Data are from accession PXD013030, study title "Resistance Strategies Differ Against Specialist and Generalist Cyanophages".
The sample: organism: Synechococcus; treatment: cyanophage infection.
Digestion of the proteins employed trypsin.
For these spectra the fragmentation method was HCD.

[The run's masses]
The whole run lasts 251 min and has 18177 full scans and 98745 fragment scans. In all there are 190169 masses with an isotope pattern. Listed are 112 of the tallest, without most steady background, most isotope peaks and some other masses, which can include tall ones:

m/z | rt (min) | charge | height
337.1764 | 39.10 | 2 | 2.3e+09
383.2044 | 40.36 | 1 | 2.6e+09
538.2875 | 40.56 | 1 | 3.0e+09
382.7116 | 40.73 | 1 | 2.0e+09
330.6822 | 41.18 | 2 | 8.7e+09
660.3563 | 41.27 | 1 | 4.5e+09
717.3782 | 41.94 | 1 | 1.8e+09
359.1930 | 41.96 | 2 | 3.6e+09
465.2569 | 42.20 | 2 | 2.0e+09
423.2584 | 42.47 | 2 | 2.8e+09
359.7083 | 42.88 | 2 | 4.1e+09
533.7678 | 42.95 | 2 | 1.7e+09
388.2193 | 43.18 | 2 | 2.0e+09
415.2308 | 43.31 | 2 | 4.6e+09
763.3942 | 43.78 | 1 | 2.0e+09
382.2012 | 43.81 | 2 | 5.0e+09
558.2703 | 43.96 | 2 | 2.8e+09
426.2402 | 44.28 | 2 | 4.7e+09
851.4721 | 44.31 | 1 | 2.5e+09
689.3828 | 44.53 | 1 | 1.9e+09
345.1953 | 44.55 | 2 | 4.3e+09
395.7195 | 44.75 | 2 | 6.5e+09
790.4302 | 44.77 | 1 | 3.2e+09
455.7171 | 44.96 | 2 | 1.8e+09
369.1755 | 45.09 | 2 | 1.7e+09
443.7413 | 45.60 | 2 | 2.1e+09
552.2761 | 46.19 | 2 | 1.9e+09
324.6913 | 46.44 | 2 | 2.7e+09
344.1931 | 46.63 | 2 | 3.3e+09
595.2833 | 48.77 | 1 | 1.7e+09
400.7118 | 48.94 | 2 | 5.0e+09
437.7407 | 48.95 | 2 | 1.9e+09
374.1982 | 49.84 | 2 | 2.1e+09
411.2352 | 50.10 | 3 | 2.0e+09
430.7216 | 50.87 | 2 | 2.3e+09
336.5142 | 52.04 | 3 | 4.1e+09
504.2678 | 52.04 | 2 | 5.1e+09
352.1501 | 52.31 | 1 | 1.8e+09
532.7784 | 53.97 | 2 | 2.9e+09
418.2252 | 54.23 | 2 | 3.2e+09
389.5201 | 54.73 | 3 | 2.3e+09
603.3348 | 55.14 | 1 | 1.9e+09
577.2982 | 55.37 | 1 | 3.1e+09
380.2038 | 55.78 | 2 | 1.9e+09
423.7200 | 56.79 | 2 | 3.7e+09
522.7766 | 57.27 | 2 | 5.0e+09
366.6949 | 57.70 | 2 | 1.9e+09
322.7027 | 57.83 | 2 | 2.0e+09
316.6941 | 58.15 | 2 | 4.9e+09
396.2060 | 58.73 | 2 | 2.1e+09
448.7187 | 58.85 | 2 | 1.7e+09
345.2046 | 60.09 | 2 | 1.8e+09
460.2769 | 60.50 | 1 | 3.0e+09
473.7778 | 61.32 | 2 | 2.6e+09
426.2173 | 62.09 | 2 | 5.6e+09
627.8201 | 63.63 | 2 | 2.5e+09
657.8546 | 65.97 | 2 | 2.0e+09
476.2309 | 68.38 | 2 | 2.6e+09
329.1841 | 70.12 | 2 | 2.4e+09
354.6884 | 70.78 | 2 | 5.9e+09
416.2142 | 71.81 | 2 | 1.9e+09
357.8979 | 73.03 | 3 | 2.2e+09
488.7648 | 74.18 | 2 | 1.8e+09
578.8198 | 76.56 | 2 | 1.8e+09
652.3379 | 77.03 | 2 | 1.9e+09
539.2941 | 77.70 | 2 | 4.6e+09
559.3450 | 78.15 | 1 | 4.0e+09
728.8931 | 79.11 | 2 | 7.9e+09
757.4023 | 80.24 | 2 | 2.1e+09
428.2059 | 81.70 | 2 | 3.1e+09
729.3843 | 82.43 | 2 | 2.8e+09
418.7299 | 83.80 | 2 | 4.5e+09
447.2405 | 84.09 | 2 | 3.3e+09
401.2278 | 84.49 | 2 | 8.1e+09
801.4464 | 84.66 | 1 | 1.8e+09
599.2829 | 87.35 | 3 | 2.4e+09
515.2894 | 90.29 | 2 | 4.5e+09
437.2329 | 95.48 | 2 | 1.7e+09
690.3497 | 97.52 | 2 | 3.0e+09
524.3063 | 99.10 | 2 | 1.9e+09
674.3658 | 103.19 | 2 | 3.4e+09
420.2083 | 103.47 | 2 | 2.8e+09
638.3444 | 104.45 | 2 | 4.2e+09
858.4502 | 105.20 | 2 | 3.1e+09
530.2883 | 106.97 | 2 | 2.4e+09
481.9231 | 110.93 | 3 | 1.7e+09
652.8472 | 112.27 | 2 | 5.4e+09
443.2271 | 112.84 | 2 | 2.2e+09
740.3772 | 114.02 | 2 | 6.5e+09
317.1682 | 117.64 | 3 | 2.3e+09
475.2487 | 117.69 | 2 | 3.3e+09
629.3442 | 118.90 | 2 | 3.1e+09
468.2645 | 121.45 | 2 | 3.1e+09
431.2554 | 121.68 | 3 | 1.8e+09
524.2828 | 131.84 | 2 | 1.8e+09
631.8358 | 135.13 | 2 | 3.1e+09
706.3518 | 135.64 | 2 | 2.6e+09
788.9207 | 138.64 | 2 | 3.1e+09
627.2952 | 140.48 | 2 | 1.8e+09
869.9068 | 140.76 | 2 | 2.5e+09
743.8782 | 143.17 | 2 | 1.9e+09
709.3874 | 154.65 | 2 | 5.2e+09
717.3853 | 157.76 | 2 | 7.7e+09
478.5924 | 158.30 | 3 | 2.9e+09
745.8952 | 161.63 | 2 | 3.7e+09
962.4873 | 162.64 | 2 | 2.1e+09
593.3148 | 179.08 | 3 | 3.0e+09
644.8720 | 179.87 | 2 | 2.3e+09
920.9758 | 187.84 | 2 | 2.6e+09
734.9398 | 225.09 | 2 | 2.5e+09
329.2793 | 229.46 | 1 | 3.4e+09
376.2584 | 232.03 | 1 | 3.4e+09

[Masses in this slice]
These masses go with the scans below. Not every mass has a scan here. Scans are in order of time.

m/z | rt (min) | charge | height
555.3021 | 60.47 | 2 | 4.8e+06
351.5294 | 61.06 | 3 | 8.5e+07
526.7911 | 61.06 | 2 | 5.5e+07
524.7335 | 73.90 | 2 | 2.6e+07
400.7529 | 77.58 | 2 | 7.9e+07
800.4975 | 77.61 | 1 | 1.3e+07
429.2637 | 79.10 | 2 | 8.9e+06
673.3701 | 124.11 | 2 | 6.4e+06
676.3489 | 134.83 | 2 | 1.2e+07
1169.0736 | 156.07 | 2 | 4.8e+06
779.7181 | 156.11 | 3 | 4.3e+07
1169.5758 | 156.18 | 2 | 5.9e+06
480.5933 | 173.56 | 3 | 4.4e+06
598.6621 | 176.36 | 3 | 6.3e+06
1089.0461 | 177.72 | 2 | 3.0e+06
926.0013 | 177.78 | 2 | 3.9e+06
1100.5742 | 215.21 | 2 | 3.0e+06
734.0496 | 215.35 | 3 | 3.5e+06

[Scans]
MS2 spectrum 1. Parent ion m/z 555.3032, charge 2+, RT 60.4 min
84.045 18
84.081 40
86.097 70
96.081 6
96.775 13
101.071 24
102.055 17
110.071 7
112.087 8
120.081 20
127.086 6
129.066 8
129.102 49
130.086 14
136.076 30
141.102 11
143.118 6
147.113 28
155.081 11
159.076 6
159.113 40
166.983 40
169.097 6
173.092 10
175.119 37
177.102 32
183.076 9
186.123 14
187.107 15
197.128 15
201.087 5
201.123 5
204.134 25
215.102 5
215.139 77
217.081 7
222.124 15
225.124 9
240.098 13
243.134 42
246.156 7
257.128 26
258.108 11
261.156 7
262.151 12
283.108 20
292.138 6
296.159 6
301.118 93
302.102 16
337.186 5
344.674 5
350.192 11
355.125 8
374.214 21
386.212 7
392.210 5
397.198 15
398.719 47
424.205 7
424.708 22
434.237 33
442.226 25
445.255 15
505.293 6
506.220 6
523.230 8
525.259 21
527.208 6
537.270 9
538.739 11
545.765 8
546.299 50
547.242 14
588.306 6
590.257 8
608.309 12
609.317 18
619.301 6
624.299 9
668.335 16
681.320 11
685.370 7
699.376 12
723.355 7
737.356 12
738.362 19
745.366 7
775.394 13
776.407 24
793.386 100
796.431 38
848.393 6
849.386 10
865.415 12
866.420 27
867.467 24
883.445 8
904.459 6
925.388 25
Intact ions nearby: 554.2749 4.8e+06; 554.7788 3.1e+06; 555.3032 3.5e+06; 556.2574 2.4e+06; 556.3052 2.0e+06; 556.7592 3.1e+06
Annotation: [(147.113, "y1 +K"), (204.134, "y2 +G"), (392.210, "y4 +TS"), (505.293, "y5 +L"), (699.376, "y6 +H[Carbamidomethyl]"), (350.192, "y6^2+"), (796.431, "y7 +P"), (398.719, "y7^2+"), (867.467, "y8 +A"), (434.237, "y8^2+"), (243.134, "b2 +EI"), (129.102, "y1-H2O"), (130.086, "y1-NH3"), (186.123, "y2-H2O"), (187.107, "y2-NH3"), (225.124, "b2-H2O"), (296.159, "b3-H2O"), (102.055, "a1"), (215.139, "a2"), (546.299, "p-H2O^2+"), (84.045, "imm. E-H2O"), (84.081, "imm. K-NH3"), (86.097, "imm. L/I"), (110.071, "imm. H")]
Interpretation: EIAPH[Carbamidomethyl]LTSGK (strong, 90%)

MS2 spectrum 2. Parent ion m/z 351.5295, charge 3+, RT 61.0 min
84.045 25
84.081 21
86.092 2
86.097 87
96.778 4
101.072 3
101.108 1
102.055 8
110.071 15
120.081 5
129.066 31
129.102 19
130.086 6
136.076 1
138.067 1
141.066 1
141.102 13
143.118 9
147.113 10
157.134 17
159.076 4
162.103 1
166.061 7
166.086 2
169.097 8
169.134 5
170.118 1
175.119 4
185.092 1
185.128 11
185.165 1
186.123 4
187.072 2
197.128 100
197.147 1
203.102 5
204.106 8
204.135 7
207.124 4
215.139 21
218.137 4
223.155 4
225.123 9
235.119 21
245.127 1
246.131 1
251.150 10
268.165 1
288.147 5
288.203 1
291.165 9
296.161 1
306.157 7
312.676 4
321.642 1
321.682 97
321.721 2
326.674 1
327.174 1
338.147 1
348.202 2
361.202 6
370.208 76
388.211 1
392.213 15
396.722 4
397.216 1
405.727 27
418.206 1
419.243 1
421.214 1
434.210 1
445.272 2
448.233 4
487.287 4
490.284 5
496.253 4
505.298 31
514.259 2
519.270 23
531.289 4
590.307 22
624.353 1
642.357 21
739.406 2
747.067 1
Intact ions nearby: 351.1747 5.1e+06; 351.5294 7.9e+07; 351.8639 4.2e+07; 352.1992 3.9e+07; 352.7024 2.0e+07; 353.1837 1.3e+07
Against scan 1, the neutral mass is about 57.03 Da lighter. Shared peaks include that scan's y1, y2, y4 and y5. Moved by the same mass, divided by the ion's charge: that scan's y6 to 642.357, y6^2+ to 321.682, y7 to 739.406, y7^2+ to 370.208, y8^2+ to 405.727.
Annotation: [(147.113, "y1 +K"), (204.135, "y2 +G"), (291.165, "y3 +S"), (392.213, "y4 +T"), (505.298, "y5 +L"), (642.357, "y6 +H"), (321.682, "y6^2+"), (739.406, "y7 +P"), (370.208, "y7^2+"), (405.727, "y8^2+ +A"), (129.102, "y1-H2O"), (130.086, "y1-NH3"), (186.123, "y2-H2O"), (487.287, "y5-H2O"), (312.676, "y6-H2O^2+"), (361.202, "y7-H2O^2+"), (396.722, "y8-H2O^2+"), (397.216, "y8-NH3^2+"), (225.123, "b2-H2O"), (296.161, "b3-H2O"), (102.055, "a1"), (215.139, "a2"), (141.102, "internal AP-CO"), (157.134, "internal IA-CO"), (169.097, "internal AP"), (185.128, "internal IA"), (207.124, "internal PH-CO"), (223.155, "internal HL-CO"), (235.119, "internal PH"), (251.150, "internal HL"), (306.157, "internal APH"), (348.202, "internal PHL"), (419.243, "internal IAPH"), (84.045, "imm. E-H2O"), (84.081, "imm. K-NH3"), (86.097, "imm. L/I"), (101.108, "imm. K"), (110.071, "imm. H")]
Interpretation: EIAPHLTSGK (very strong, 99%)

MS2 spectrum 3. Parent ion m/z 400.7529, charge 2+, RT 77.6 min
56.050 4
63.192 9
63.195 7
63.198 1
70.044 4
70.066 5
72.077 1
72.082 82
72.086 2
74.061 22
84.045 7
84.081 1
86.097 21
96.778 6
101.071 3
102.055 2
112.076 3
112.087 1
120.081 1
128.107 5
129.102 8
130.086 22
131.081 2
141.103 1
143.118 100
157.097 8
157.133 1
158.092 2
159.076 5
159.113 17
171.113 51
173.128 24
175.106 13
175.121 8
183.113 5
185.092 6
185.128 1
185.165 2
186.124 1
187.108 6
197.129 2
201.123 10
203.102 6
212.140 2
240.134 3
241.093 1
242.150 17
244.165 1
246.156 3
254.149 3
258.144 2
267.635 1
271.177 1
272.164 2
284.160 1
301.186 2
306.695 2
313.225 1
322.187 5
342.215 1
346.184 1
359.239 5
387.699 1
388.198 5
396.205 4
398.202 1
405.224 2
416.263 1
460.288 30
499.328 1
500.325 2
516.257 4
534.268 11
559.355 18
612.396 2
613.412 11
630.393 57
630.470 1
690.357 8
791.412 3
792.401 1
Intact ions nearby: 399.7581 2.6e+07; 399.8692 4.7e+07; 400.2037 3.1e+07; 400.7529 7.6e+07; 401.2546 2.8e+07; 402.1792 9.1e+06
Annotation: [(175.121, "y1 +R"), (246.156, "y2 +A"), (359.239, "y3 +L"), (460.288, "y4 +T"), (559.355, "y5 +V"), (630.393, "y6 +A"), (171.113, "b2 +AV"), (242.150, "b3 +A"), (158.092, "y1-NH3"), (342.215, "y3-NH3"), (271.177, "y5-H2O^2+"), (306.695, "y6-H2O^2+"), (143.118, "a2"), (157.133, "internal LA-CO"), (173.128, "internal VT-CO"), (183.113, "internal VT-H2O"), (185.128, "internal LA"), (201.123, "internal VT"), (72.082, "imm. V"), (74.061, "imm. T"), (86.097, "imm. L/I"), (112.087, "imm. R-NH3")]
Interpretation: AVAVTLAR (very strong, 99%)

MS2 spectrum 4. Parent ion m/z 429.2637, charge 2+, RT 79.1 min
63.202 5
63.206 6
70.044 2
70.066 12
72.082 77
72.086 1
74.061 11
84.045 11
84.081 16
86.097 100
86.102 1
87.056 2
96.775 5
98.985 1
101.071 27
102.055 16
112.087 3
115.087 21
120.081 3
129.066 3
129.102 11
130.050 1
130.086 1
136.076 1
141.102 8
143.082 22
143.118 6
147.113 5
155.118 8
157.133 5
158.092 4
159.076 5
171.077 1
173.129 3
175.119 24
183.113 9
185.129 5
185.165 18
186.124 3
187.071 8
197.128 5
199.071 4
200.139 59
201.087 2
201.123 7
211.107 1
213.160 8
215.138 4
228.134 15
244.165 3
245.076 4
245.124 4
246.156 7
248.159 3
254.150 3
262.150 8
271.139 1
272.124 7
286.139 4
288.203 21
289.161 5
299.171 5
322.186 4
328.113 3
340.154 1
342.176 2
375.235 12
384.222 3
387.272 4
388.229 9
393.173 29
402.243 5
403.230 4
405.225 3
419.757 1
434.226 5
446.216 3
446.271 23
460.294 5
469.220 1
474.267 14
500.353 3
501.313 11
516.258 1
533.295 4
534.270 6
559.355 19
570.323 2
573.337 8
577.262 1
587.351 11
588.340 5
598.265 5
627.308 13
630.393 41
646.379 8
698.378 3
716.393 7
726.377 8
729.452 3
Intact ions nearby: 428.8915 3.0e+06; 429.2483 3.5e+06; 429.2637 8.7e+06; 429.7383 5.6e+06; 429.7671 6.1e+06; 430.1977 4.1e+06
Relative to scan 3, this peptide measures about 57.02 Da heavier. The peaks in common include that scan's y1, y2, y5 and y6. Shifted by that mass: that scan's b2 to 228.134, b3 to 299.171.
Annotation: [(175.119, "y1 +R"), (246.156, "y2 +A"), (559.355, "y5 +VTL"), (630.393, "y6 +A"), (129.066, "b1 +[Carbamidomethyl]-A"), (228.134, "b2 +V"), (299.171, "b3 +A"), (158.092, "y1-NH3"), (101.071, "a1"), (200.139, "a2"), (157.133, "internal LA-CO"), (173.129, "internal VT-CO"), (183.113, "internal VT-H2O"), (185.129, "internal LA"), (197.128, "internal TL-H2O"), (201.123, "internal VT"), (215.138, "internal TL"), (72.082, "imm. V"), (74.061, "imm. T"), (86.097, "imm. L/I"), (112.087, "imm. R-NH3")]
Interpretation: [Carbamidomethyl]-AVAVTLAR (strong, 85%); or other (very weak, 15%)

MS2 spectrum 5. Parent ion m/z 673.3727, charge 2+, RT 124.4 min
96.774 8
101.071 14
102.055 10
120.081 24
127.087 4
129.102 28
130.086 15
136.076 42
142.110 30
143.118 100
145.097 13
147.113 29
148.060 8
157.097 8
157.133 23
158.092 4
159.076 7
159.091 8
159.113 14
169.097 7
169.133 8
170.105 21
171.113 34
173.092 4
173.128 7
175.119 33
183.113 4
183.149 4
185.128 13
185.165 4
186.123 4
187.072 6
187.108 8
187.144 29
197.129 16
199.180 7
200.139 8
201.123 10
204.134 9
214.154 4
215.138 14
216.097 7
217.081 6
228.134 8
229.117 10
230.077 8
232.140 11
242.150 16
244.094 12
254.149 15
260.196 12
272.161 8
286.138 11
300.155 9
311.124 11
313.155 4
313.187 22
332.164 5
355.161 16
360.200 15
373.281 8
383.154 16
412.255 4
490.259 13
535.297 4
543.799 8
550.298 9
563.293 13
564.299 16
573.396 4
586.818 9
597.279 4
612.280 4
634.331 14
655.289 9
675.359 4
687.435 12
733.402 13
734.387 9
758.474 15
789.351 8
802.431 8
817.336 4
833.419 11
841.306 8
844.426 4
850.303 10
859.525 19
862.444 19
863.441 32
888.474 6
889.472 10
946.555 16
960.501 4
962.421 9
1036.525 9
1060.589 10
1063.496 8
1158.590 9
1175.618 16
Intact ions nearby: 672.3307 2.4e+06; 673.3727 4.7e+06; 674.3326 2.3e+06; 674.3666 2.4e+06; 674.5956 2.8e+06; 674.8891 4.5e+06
Annotation: [(147.113, "y1 +K"), (260.196, "y2 +I"), (373.281, "y3 +L"), (573.396, "y5 +SI"), (687.435, "y6 +N"), (758.474, "y7 +A"), (859.525, "y8 +T"), (946.555, "y9 +S"), (1060.589, "y10 +N"), (1175.618, "y11 +D"), (171.113, "b2 +GI"), (286.138, "b3 +D"), (129.102, "y1-H2O"), (130.086, "y1-NH3"), (1158.590, "y11-NH3"), (383.154, "b4-NH3"), (143.118, "a2")]
Interpretation: GIDNSTANSILIK (very strong, 99%)

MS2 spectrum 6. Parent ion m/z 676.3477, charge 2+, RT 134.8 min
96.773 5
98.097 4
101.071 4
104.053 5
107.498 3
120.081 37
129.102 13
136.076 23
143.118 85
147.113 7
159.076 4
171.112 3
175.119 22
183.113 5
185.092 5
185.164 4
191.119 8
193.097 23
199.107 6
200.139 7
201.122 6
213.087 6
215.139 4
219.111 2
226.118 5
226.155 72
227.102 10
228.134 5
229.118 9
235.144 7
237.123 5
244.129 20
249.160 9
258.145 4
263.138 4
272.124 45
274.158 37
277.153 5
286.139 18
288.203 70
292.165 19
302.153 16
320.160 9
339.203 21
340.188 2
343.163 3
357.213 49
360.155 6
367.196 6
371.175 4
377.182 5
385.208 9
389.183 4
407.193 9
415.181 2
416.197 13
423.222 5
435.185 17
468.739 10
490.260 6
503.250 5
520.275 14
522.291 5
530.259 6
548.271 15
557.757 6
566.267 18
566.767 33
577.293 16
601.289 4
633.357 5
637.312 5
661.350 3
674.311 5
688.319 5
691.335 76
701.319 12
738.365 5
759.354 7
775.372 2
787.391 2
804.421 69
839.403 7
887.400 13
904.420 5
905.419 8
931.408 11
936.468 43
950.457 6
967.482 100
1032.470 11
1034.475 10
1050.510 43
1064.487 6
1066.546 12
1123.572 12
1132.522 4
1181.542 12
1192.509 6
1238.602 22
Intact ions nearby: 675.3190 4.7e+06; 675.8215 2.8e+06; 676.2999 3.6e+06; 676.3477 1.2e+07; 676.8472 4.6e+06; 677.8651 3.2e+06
Annotation: [(175.119, "y1 +R"), (288.203, "y2 +L"), (490.260, "y4 +SD"), (577.293, "y5 +S"), (691.335, "y6 +N"), (804.421, "y7 +L"), (967.482, "y8 +Y"), (1066.546, "y9 +V"), (1123.572, "y10 +G"), (1238.602, "y11 +N[Deamidated]"), (229.118, "b2 +LN[Deamidated]"), (286.139, "b3 +G"), (385.208, "b4 +V"), (548.271, "b5 +Y"), (661.350, "b6 +L"), (1064.487, "b10"), (674.311, "y6-NH3"), (787.391, "y7-NH3"), (950.457, "y8-NH3"), (367.196, "b4-H2O"), (530.259, "b5-H2O"), (201.122, "a2"), (258.145, "a3"), (357.213, "a4"), (520.275, "a5"), (633.357, "a6"), (272.124, "internal N[Deamidated]GV"), (320.160, "internal GVY"), (435.185, "internal N[Deamidated]GVY"), (136.076, "imm. Y")]
Interpretation: LN[Deamidated]GVYLNSSDLR (very strong, 99%)

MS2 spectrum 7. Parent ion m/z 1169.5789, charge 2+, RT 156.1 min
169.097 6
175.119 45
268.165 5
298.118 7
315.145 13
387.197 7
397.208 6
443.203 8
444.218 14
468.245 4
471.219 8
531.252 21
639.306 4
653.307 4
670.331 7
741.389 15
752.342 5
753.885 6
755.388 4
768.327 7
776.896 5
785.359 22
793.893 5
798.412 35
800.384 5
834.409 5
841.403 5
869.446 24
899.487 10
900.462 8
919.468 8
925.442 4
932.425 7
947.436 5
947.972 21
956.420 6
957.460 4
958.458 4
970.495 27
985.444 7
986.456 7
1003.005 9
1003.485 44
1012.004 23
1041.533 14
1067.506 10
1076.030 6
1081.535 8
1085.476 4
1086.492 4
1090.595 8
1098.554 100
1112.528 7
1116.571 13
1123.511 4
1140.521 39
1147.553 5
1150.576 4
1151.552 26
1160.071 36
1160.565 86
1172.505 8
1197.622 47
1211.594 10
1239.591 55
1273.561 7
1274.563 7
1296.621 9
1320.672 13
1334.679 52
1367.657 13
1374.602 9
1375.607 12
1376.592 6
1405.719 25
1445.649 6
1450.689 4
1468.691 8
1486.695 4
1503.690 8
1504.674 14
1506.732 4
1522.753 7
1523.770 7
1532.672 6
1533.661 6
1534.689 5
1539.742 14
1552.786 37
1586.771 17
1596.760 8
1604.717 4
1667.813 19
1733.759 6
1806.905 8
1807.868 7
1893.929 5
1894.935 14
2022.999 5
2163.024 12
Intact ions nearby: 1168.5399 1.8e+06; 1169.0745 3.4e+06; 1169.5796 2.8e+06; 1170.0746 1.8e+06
Annotation: [(175.119, "y1 +R"), (387.197, "y3 +PD"), (444.218, "y4 +G"), (531.252, "y5 +S"), (741.389, "y7 +PI"), (798.412, "y8 +G"), (869.446, "y9 +A"), (970.495, "y10 +T"), (1041.533, "y11 +A"), (1098.554, "y12 +G"), (1197.622, "y13 +V"), (1334.679, "y14 +H"), (1405.719, "y15 +A"), (1552.786, "y16 +F"), (776.896, "y16^2+"), (1667.813, "y17 +D"), (834.409, "y17^2+"), (919.468, "y19^2+ +GL"), (1894.935, "y20 +G"), (947.972, "y20^2+"), (2022.999, "y21 +Q"), (1012.004, "y21^2+"), (1076.030, "y22^2+ +Q"), (315.145, "b2 +WQ"), (443.203, "b3 +Q"), (670.331, "b6 +GGL"), (785.359, "b7 +D"), (932.425, "b8 +F"), (1140.521, "b10 +AH"), (1239.591, "b11 +V"), (1296.621, "b12 +G"), (1367.657, "b13 +A"), (1468.691, "b14 +T"), (1539.742, "b15 +A"), (1596.760, "b16 +G"), (1806.905, "b18 +PI"), (1893.929, "b19 +S"), (2163.024, "b22 +GPD"), (1081.535, "y12-NH3"), (1003.005, "y21-H2O^2+"), (1003.485, "y21-NH3^2+"), (298.118, "b2-NH3"), (653.307, "b6-NH3"), (768.327, "b7-NH3"), (985.444, "b9-H2O"), (1450.689, "b14-H2O"), (1112.528, "a10"), (1211.594, "a11"), (1160.071, "p-H2O^2+"), (1160.565, "p-NH3^2+"), (268.165, "internal GPI")]
Interpretation: WQQGGLDFAHVGATAGPISGPDR with an M+1 precursor (very strong, 99%)

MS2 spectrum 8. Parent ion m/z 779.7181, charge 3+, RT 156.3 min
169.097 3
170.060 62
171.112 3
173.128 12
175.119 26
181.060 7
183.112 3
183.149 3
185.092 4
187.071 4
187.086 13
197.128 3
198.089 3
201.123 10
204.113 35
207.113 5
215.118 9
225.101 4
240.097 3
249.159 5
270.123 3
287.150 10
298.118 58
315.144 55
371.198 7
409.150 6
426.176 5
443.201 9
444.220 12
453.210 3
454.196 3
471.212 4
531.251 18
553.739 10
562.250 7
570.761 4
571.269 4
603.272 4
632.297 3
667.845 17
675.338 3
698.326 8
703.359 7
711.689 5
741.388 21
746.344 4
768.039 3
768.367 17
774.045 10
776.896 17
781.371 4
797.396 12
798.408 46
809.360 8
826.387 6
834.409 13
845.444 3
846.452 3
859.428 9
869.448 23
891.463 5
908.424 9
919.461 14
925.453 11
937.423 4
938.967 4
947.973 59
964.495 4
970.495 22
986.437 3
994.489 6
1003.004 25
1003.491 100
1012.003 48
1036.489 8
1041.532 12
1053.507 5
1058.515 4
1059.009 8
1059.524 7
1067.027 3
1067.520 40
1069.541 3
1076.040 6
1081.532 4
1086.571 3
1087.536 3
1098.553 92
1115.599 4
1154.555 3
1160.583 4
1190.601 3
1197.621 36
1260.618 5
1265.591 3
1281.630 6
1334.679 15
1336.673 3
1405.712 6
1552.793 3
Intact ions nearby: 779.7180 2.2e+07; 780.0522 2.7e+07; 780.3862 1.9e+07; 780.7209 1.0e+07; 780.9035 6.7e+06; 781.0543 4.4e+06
Annotation: [(175.119, "y1 +R"), (444.220, "y4 +GPD"), (531.251, "y5 +S"), (741.388, "y7 +PI"), (371.198, "y7^2+"), (798.408, "y8 +G"), (869.448, "y9 +A"), (970.495, "y10 +T"), (1041.532, "y11 +A"), (1098.553, "y12 +G"), (1197.621, "y13 +V"), (1334.679, "y14 +H"), (667.845, "y14^2+"), (1405.712, "y15 +A"), (703.359, "y15^2+"), (1552.793, "y16 +F"), (776.896, "y16^2+"), (834.409, "y17^2+ +D"), (919.461, "y19^2+ +GL"), (947.973, "y20^2+ +G"), (1012.003, "y21^2+ +Q"), (1076.040, "y22^2+ +Q"), (315.144, "b2 +WQ"), (443.201, "b3 +Q"), (570.761, "b10^2+"), (1081.532, "y12-NH3"), (1003.004, "y21-H2O^2+"), (1003.491, "y21-NH3^2+"), (1067.027, "y22-H2O^2+"), (1067.520, "y22-NH3^2+"), (298.118, "b2-NH3"), (426.176, "b3-NH3"), (986.437, "b9-NH3"), (562.250, "b10-NH3^2+"), (287.150, "a2"), (774.045, "p-NH3^3+"), (171.112, "internal GL"), (173.128, "internal IS-CO"), (183.112, "internal IS-H2O"), (201.123, "internal IS")]
Interpretation: WQQGGLDFAHVGATAGPISGPDR (very strong, 99%)

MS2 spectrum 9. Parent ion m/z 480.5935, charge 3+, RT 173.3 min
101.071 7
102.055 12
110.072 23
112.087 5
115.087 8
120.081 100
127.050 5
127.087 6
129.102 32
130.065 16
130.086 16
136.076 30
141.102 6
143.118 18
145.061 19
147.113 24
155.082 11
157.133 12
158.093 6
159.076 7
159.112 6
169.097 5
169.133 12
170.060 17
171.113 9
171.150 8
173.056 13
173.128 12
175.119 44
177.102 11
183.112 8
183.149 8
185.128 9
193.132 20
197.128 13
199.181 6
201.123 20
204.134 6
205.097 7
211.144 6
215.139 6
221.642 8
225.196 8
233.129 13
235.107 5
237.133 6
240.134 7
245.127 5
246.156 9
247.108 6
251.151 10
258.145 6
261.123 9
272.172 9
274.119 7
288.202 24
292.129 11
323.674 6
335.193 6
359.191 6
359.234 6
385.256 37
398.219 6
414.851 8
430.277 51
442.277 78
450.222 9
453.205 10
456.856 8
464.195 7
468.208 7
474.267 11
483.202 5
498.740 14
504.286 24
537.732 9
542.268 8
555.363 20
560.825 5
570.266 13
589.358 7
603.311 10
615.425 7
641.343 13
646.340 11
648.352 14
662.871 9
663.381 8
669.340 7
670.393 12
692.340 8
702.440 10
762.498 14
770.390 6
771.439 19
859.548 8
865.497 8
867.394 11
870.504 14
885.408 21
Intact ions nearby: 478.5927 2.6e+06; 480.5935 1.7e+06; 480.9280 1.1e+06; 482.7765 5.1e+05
Annotation: [(175.119, "y1 +R"), (288.202, "y2 +L"), (385.256, "y3 +P"), (193.132, "y3^2+"), (442.277, "y4 +G"), (221.642, "y4^2+"), (555.363, "y5 +L"), (670.393, "y6 +D"), (771.439, "y7 +T"), (870.504, "y8 +V"), (504.286, "y9^2+ +H"), (560.825, "y10^2+ +I"), (662.871, "y12^2+ +GF"), (173.056, "b2 +N[Deamidated]G"), (570.266, "b5 +FIH"), (669.340, "b6 +V"), (770.390, "b7 +T"), (885.408, "b8 +D"), (158.093, "y1-NH3"), (867.394, "b8-H2O"), (145.061, "a2"), (292.129, "a3"), (542.268, "a5"), (641.343, "a6"), (127.087, "internal GP-CO"), (143.118, "internal LG-CO"), (155.082, "internal GP"), (171.113, "internal LG"), (173.128, "internal VT-CO"), (177.102, "internal GF-CO"), (183.112, "internal VT-H2O"), (183.149, "internal PL-CO"), (201.123, "internal VT"), (205.097, "internal GF"), (211.144, "internal PL"), (237.133, "internal HV"), (251.151, "internal IH"), (398.219, "internal FIH"), (110.072, "imm. H"), (112.087, "imm. R-NH3"), (120.081, "imm. F")]
Interpretation: N[Deamidated]GFIHVTDLGPLR (very strong, 99%)

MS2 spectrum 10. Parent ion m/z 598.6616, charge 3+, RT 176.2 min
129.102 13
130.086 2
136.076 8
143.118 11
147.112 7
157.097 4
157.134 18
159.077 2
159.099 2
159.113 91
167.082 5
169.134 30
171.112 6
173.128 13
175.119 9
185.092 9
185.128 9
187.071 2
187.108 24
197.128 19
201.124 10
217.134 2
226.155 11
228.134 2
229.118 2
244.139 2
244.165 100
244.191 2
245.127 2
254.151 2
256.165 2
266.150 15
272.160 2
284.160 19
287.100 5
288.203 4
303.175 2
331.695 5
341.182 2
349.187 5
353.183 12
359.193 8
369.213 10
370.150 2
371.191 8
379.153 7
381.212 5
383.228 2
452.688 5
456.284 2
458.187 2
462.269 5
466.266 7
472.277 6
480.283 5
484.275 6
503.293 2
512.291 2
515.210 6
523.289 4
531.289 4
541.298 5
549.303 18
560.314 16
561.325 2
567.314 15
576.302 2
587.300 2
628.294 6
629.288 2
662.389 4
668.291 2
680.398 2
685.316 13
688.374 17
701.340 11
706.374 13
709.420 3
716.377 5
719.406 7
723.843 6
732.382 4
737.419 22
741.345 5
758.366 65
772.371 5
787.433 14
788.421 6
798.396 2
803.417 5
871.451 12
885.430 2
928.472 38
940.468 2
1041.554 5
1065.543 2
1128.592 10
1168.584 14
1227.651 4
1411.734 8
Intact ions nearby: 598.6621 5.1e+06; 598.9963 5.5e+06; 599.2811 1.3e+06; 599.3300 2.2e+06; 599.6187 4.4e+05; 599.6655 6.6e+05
Annotation: [(147.112, "y1 +K"), (244.165, "y2 +P"), (359.193, "y3 +D"), (472.277, "y4 +L"), (587.300, "y5 +D"), (701.340, "y6 +N"), (758.366, "y7 +G"), (871.451, "y8 +L"), (928.472, "y9 +G"), (1041.554, "y10 +L"), (1128.592, "y11 +S"), (1227.651, "y12 +V"), (1411.734, "y14 +PS"), (706.374, "y14^2+"), (187.108, "b2 +SV"), (284.160, "b3 +P"), (383.228, "b4 +V"), (480.283, "b5 +P"), (567.314, "b6 +S"), (129.102, "y1-H2O"), (130.086, "y1-NH3"), (226.155, "y2-H2O"), (341.182, "y3-H2O"), (741.345, "y7-NH3"), (266.150, "b3-H2O"), (462.269, "b5-H2O"), (549.303, "b6-H2O"), (159.113, "a2"), (256.165, "a3"), (143.118, "internal LG-CO"), (157.097, "internal PS-CO"), (167.082, "internal PS-H2O"), (169.134, "internal VP-CO"), (171.112, "internal LG"), (173.128, "internal SL-CO"), (185.092, "internal PS"), (197.128, "internal VP"), (201.124, "internal SL"), (228.134, "internal GLG"), (229.118, "internal DL"), (287.100, "internal GND"), (371.191, "internal PSVS"), (381.212, "internal PVPS"), (458.187, "internal NDLD"), (484.275, "internal PSVSL"), (541.298, "internal PSVSLG")]
Interpretation: SVPVPSVSLGLGNDLDPK (very strong, 99%)

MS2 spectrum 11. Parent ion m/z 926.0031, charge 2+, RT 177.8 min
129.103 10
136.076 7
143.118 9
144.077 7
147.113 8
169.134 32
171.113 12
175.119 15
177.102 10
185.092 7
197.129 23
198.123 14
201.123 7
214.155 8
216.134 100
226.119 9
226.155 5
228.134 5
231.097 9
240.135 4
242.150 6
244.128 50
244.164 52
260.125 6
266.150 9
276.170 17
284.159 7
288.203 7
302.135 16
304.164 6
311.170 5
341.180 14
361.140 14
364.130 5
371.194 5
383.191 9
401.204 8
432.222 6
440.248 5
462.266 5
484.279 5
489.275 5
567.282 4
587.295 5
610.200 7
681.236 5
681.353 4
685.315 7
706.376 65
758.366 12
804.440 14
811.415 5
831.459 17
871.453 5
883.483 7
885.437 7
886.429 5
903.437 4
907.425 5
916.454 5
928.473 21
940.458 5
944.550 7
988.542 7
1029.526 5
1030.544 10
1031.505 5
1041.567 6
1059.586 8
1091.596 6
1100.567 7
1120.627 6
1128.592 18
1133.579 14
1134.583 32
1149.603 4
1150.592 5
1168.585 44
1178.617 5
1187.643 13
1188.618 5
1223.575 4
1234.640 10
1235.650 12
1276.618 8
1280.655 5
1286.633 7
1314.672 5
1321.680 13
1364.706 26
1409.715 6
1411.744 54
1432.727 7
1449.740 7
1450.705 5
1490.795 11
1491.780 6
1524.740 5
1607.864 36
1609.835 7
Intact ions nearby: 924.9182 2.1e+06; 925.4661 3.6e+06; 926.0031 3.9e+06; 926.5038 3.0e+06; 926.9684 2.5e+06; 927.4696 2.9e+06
Annotation: [(147.113, "y1 +K"), (244.164, "y2 +P"), (587.295, "y5 +DLD"), (758.366, "y7 +GN"), (871.453, "y8 +L"), (928.473, "y9 +G"), (1041.567, "y10 +L"), (1128.592, "y11 +S"), (1314.672, "y13 +SV"), (1411.744, "y14 +P"), (706.376, "y14^2+"), (1607.864, "y16 +PV"), (804.440, "y16^2+"), (244.128, "b2 +[Carbamidomethyl]-SV"), (341.180, "b3 +P"), (440.248, "b4 +V"), (129.103, "y1-H2O"), (226.155, "y2-H2O"), (226.119, "b2-H2O"), (216.134, "a2"), (228.134, "internal GLG"), (266.150, "internal VPS-H2O"), (284.159, "internal VPS"), (371.194, "internal PSVS"), (484.279, "internal PSVSL")]
Interpretation: [Carbamidomethyl]-SVPVPSVSLGLGNDLDPK (weak, 40%); or other (weak, 60%)

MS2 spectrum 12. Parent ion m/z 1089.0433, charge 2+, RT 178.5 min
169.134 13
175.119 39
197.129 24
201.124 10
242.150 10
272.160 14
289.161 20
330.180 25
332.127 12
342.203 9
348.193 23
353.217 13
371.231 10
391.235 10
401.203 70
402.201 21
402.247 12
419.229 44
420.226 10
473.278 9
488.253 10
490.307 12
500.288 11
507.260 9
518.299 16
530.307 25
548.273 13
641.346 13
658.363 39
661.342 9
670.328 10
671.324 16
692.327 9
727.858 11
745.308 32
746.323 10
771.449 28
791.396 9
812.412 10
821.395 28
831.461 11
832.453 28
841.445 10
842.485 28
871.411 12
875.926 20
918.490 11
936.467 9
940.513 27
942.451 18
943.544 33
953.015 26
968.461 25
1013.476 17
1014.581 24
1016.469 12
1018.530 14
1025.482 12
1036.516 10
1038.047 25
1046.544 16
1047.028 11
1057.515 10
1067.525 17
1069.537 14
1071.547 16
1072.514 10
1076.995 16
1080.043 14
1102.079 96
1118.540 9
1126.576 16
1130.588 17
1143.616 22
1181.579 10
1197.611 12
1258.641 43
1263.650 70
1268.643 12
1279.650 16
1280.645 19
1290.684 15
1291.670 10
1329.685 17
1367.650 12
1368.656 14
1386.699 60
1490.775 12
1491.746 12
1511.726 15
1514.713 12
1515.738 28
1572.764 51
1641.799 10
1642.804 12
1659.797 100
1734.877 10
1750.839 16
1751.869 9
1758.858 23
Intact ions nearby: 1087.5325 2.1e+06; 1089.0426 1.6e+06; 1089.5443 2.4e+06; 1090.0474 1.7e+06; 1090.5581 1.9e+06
Annotation: [(175.119, "y1 +R"), (289.161, "y2 +N"), (402.247, "y3 +L"), (530.307, "y4 +Q"), (658.363, "y5 +Q"), (771.449, "y6 +L"), (842.485, "y7 +A"), (1014.581, "y9 +AT"), (1143.616, "y10 +E"), (1258.641, "y11 +D"), (1329.685, "y12 +A"), (1386.699, "y13 +G"), (1515.738, "y14 +E"), (1572.764, "y15 +G"), (1659.797, "y16 +S"), (1758.858, "y17 +V"), (348.193, "b3 +FSL"), (419.229, "b4 +A"), (518.299, "b5 +V"), (791.396, "b8 +SGE"), (1641.799, "y16-H2O"), (821.395, "y16-H2O^2+"), (330.180, "b3-H2O"), (500.288, "b5-H2O"), (1016.469, "b11-H2O"), (391.235, "a4"), (1080.043, "p-H2O^2+"), (201.124, "internal SL"), (242.150, "internal LQ"), (272.160, "internal SLA"), (371.231, "internal SLAV"), (1642.804, "y16-H2O isotope")]
Interpretation: FSLAVSGEGADEATALQQLNR (very strong, 99%)

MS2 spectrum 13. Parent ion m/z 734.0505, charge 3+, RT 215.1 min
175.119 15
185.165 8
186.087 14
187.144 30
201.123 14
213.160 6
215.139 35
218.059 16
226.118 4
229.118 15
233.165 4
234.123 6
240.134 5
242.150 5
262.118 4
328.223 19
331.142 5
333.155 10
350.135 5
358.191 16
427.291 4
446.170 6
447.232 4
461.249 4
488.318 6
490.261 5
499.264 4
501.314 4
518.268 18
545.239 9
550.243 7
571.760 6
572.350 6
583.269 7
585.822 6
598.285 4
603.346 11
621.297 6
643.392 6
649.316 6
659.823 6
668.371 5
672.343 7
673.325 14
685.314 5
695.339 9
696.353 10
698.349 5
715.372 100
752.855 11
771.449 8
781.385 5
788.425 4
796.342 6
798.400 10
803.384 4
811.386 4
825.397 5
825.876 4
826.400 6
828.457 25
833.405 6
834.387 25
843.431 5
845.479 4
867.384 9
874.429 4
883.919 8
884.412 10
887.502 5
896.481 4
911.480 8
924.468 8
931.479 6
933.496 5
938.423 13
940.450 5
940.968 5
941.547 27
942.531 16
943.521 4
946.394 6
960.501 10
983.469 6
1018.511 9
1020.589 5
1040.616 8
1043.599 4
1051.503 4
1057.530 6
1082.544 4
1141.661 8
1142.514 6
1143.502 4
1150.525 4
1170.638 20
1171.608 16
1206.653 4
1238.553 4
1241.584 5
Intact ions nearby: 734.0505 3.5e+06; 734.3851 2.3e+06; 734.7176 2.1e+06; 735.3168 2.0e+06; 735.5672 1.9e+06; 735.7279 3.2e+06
Annotation: [(175.119, "y1 +R"), (490.261, "y4 +SLD"), (715.372, "y6 +PQ"), (358.191, "y6^2+"), (828.457, "y7 +L"), (941.547, "y8 +L"), (1040.616, "y9 +V"), (1141.661, "y10 +T"), (218.059, "b2 +GC[Carbamidomethyl]"), (331.142, "b3 +L"), (446.170, "b4 +D"), (545.239, "b5 +V"), (946.394, "b9"), (698.349, "y6-NH3"), (1142.514, "b11-H2O"), (1143.502, "b11-NH3"), (1241.584, "b12-H2O"), (427.291, "internal LTVL")]
Interpretation: GC[Carbamidomethyl]LDVDASQLTVLLPQSLDR (very strong, 99%)

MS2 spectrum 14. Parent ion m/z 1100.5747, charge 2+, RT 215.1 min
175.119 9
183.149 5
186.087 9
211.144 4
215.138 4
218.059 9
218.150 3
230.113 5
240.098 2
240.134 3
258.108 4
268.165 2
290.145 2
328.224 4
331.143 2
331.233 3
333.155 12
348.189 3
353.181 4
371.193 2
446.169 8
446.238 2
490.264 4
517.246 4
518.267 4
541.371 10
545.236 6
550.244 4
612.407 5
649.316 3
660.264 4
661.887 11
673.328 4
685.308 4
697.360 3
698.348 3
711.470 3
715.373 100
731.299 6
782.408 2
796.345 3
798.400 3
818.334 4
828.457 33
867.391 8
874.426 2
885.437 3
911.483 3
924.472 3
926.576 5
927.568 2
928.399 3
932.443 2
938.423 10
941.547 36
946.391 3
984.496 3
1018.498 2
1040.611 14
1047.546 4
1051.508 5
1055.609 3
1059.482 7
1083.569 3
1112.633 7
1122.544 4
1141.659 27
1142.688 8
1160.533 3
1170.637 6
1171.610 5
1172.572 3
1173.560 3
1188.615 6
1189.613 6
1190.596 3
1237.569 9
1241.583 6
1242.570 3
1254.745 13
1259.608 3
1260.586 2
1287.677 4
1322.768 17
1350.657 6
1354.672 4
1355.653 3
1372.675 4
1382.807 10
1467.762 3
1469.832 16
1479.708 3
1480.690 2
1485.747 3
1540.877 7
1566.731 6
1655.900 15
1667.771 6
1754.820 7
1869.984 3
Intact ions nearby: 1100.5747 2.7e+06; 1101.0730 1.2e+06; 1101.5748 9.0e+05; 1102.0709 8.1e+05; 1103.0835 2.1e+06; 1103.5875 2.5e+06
Same neutral mass as scan 13, in a different charge state and at about the same time. Recurring here: scan 13's b9, y1, y4, y6, y7, y8, y9 and y10.
Annotation: [(175.119, "y1 +R"), (290.145, "y2 +D"), (490.264, "y4 +SL"), (715.373, "y6 +PQ"), (828.457, "y7 +L"), (941.547, "y8 +L"), (1040.611, "y9 +V"), (1141.659, "y10 +T"), (1254.745, "y11 +L"), (1382.807, "y12 +Q"), (1469.832, "y13 +S"), (1540.877, "y14 +A"), (1655.900, "y15 +D"), (1869.984, "y17 +DV"), (218.059, "b2 +GC[Carbamidomethyl]"), (331.143, "b3 +L"), (446.169, "b4 +D"), (545.236, "b5 +V"), (660.264, "b6 +D"), (731.299, "b7 +A"), (818.334, "b8 +S"), (946.391, "b9 +Q"), (1059.482, "b10 +L"), (1160.533, "b11 +T"), (1259.608, "b12 +V"), (1372.675, "b13 +L"), (1485.747, "b14 +L"), (697.360, "y6-H2O"), (698.348, "y6-NH3"), (928.399, "b9-H2O"), (1241.583, "b12-H2O"), (1242.570, "b12-NH3"), (1354.672, "b13-H2O"), (1355.653, "b13-NH3"), (1467.762, "b14-H2O"), (517.246, "a5"), (183.149, "internal LP-CO"), (211.144, "internal LP"), (215.138, "internal LT")]
Interpretation: GC[Carbamidomethyl]LDVDASQLTVLLPQSLDR (strong, 90%)
Another precursor seems to contribute: GQFISTSEIDALAAM[Oxidation]VSDSNK (2+), giving b2 186.087, b3 333.155, y3 348.189, b4 446.238, y5 550.244, y6 649.316, y8 867.391, y9 938.423, y10 1051.508, y11 1122.544, y12 1237.569, y13 1350.657, y14 1479.708, y15 1566.731, y16 1667.771, y17 1754.820

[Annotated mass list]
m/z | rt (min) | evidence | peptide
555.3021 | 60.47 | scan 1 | EIAPH[Carbamidomethyl]LTSGK
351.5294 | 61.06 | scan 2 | EIAPHLTSGK
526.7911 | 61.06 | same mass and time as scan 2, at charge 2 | EIAPHLTSGK
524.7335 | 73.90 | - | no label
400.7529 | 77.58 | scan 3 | AVAVTLAR
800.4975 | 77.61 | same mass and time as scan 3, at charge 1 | AVAVTLAR
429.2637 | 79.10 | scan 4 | [Carbamidomethyl]-AVAVTLAR
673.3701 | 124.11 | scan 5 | GIDNSTANSILIK
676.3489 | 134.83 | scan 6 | LN[Deamidated]GVYLNSSDLR
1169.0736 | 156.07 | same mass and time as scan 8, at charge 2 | WQQGGLDFAHVGATAGPISGPDR
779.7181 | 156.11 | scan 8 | WQQGGLDFAHVGATAGPISGPDR
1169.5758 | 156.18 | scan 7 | WQQGGLDFAHVGATAGPISGPDR with an M+1 precursor
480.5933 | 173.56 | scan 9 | N[Deamidated]GFIHVTDLGPLR
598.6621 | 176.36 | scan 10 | SVPVPSVSLGLGNDLDPK
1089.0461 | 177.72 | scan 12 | FSLAVSGEGADEATALQQLNR
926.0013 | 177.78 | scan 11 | [Carbamidomethyl]-SVPVPSVSLGLGNDLDPK (only a guess)
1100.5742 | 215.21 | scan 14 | GC[Carbamidomethyl]LDVDASQLTVLLPQSLDR
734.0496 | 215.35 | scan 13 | GC[Carbamidomethyl]LDVDASQLTVLLPQSLDR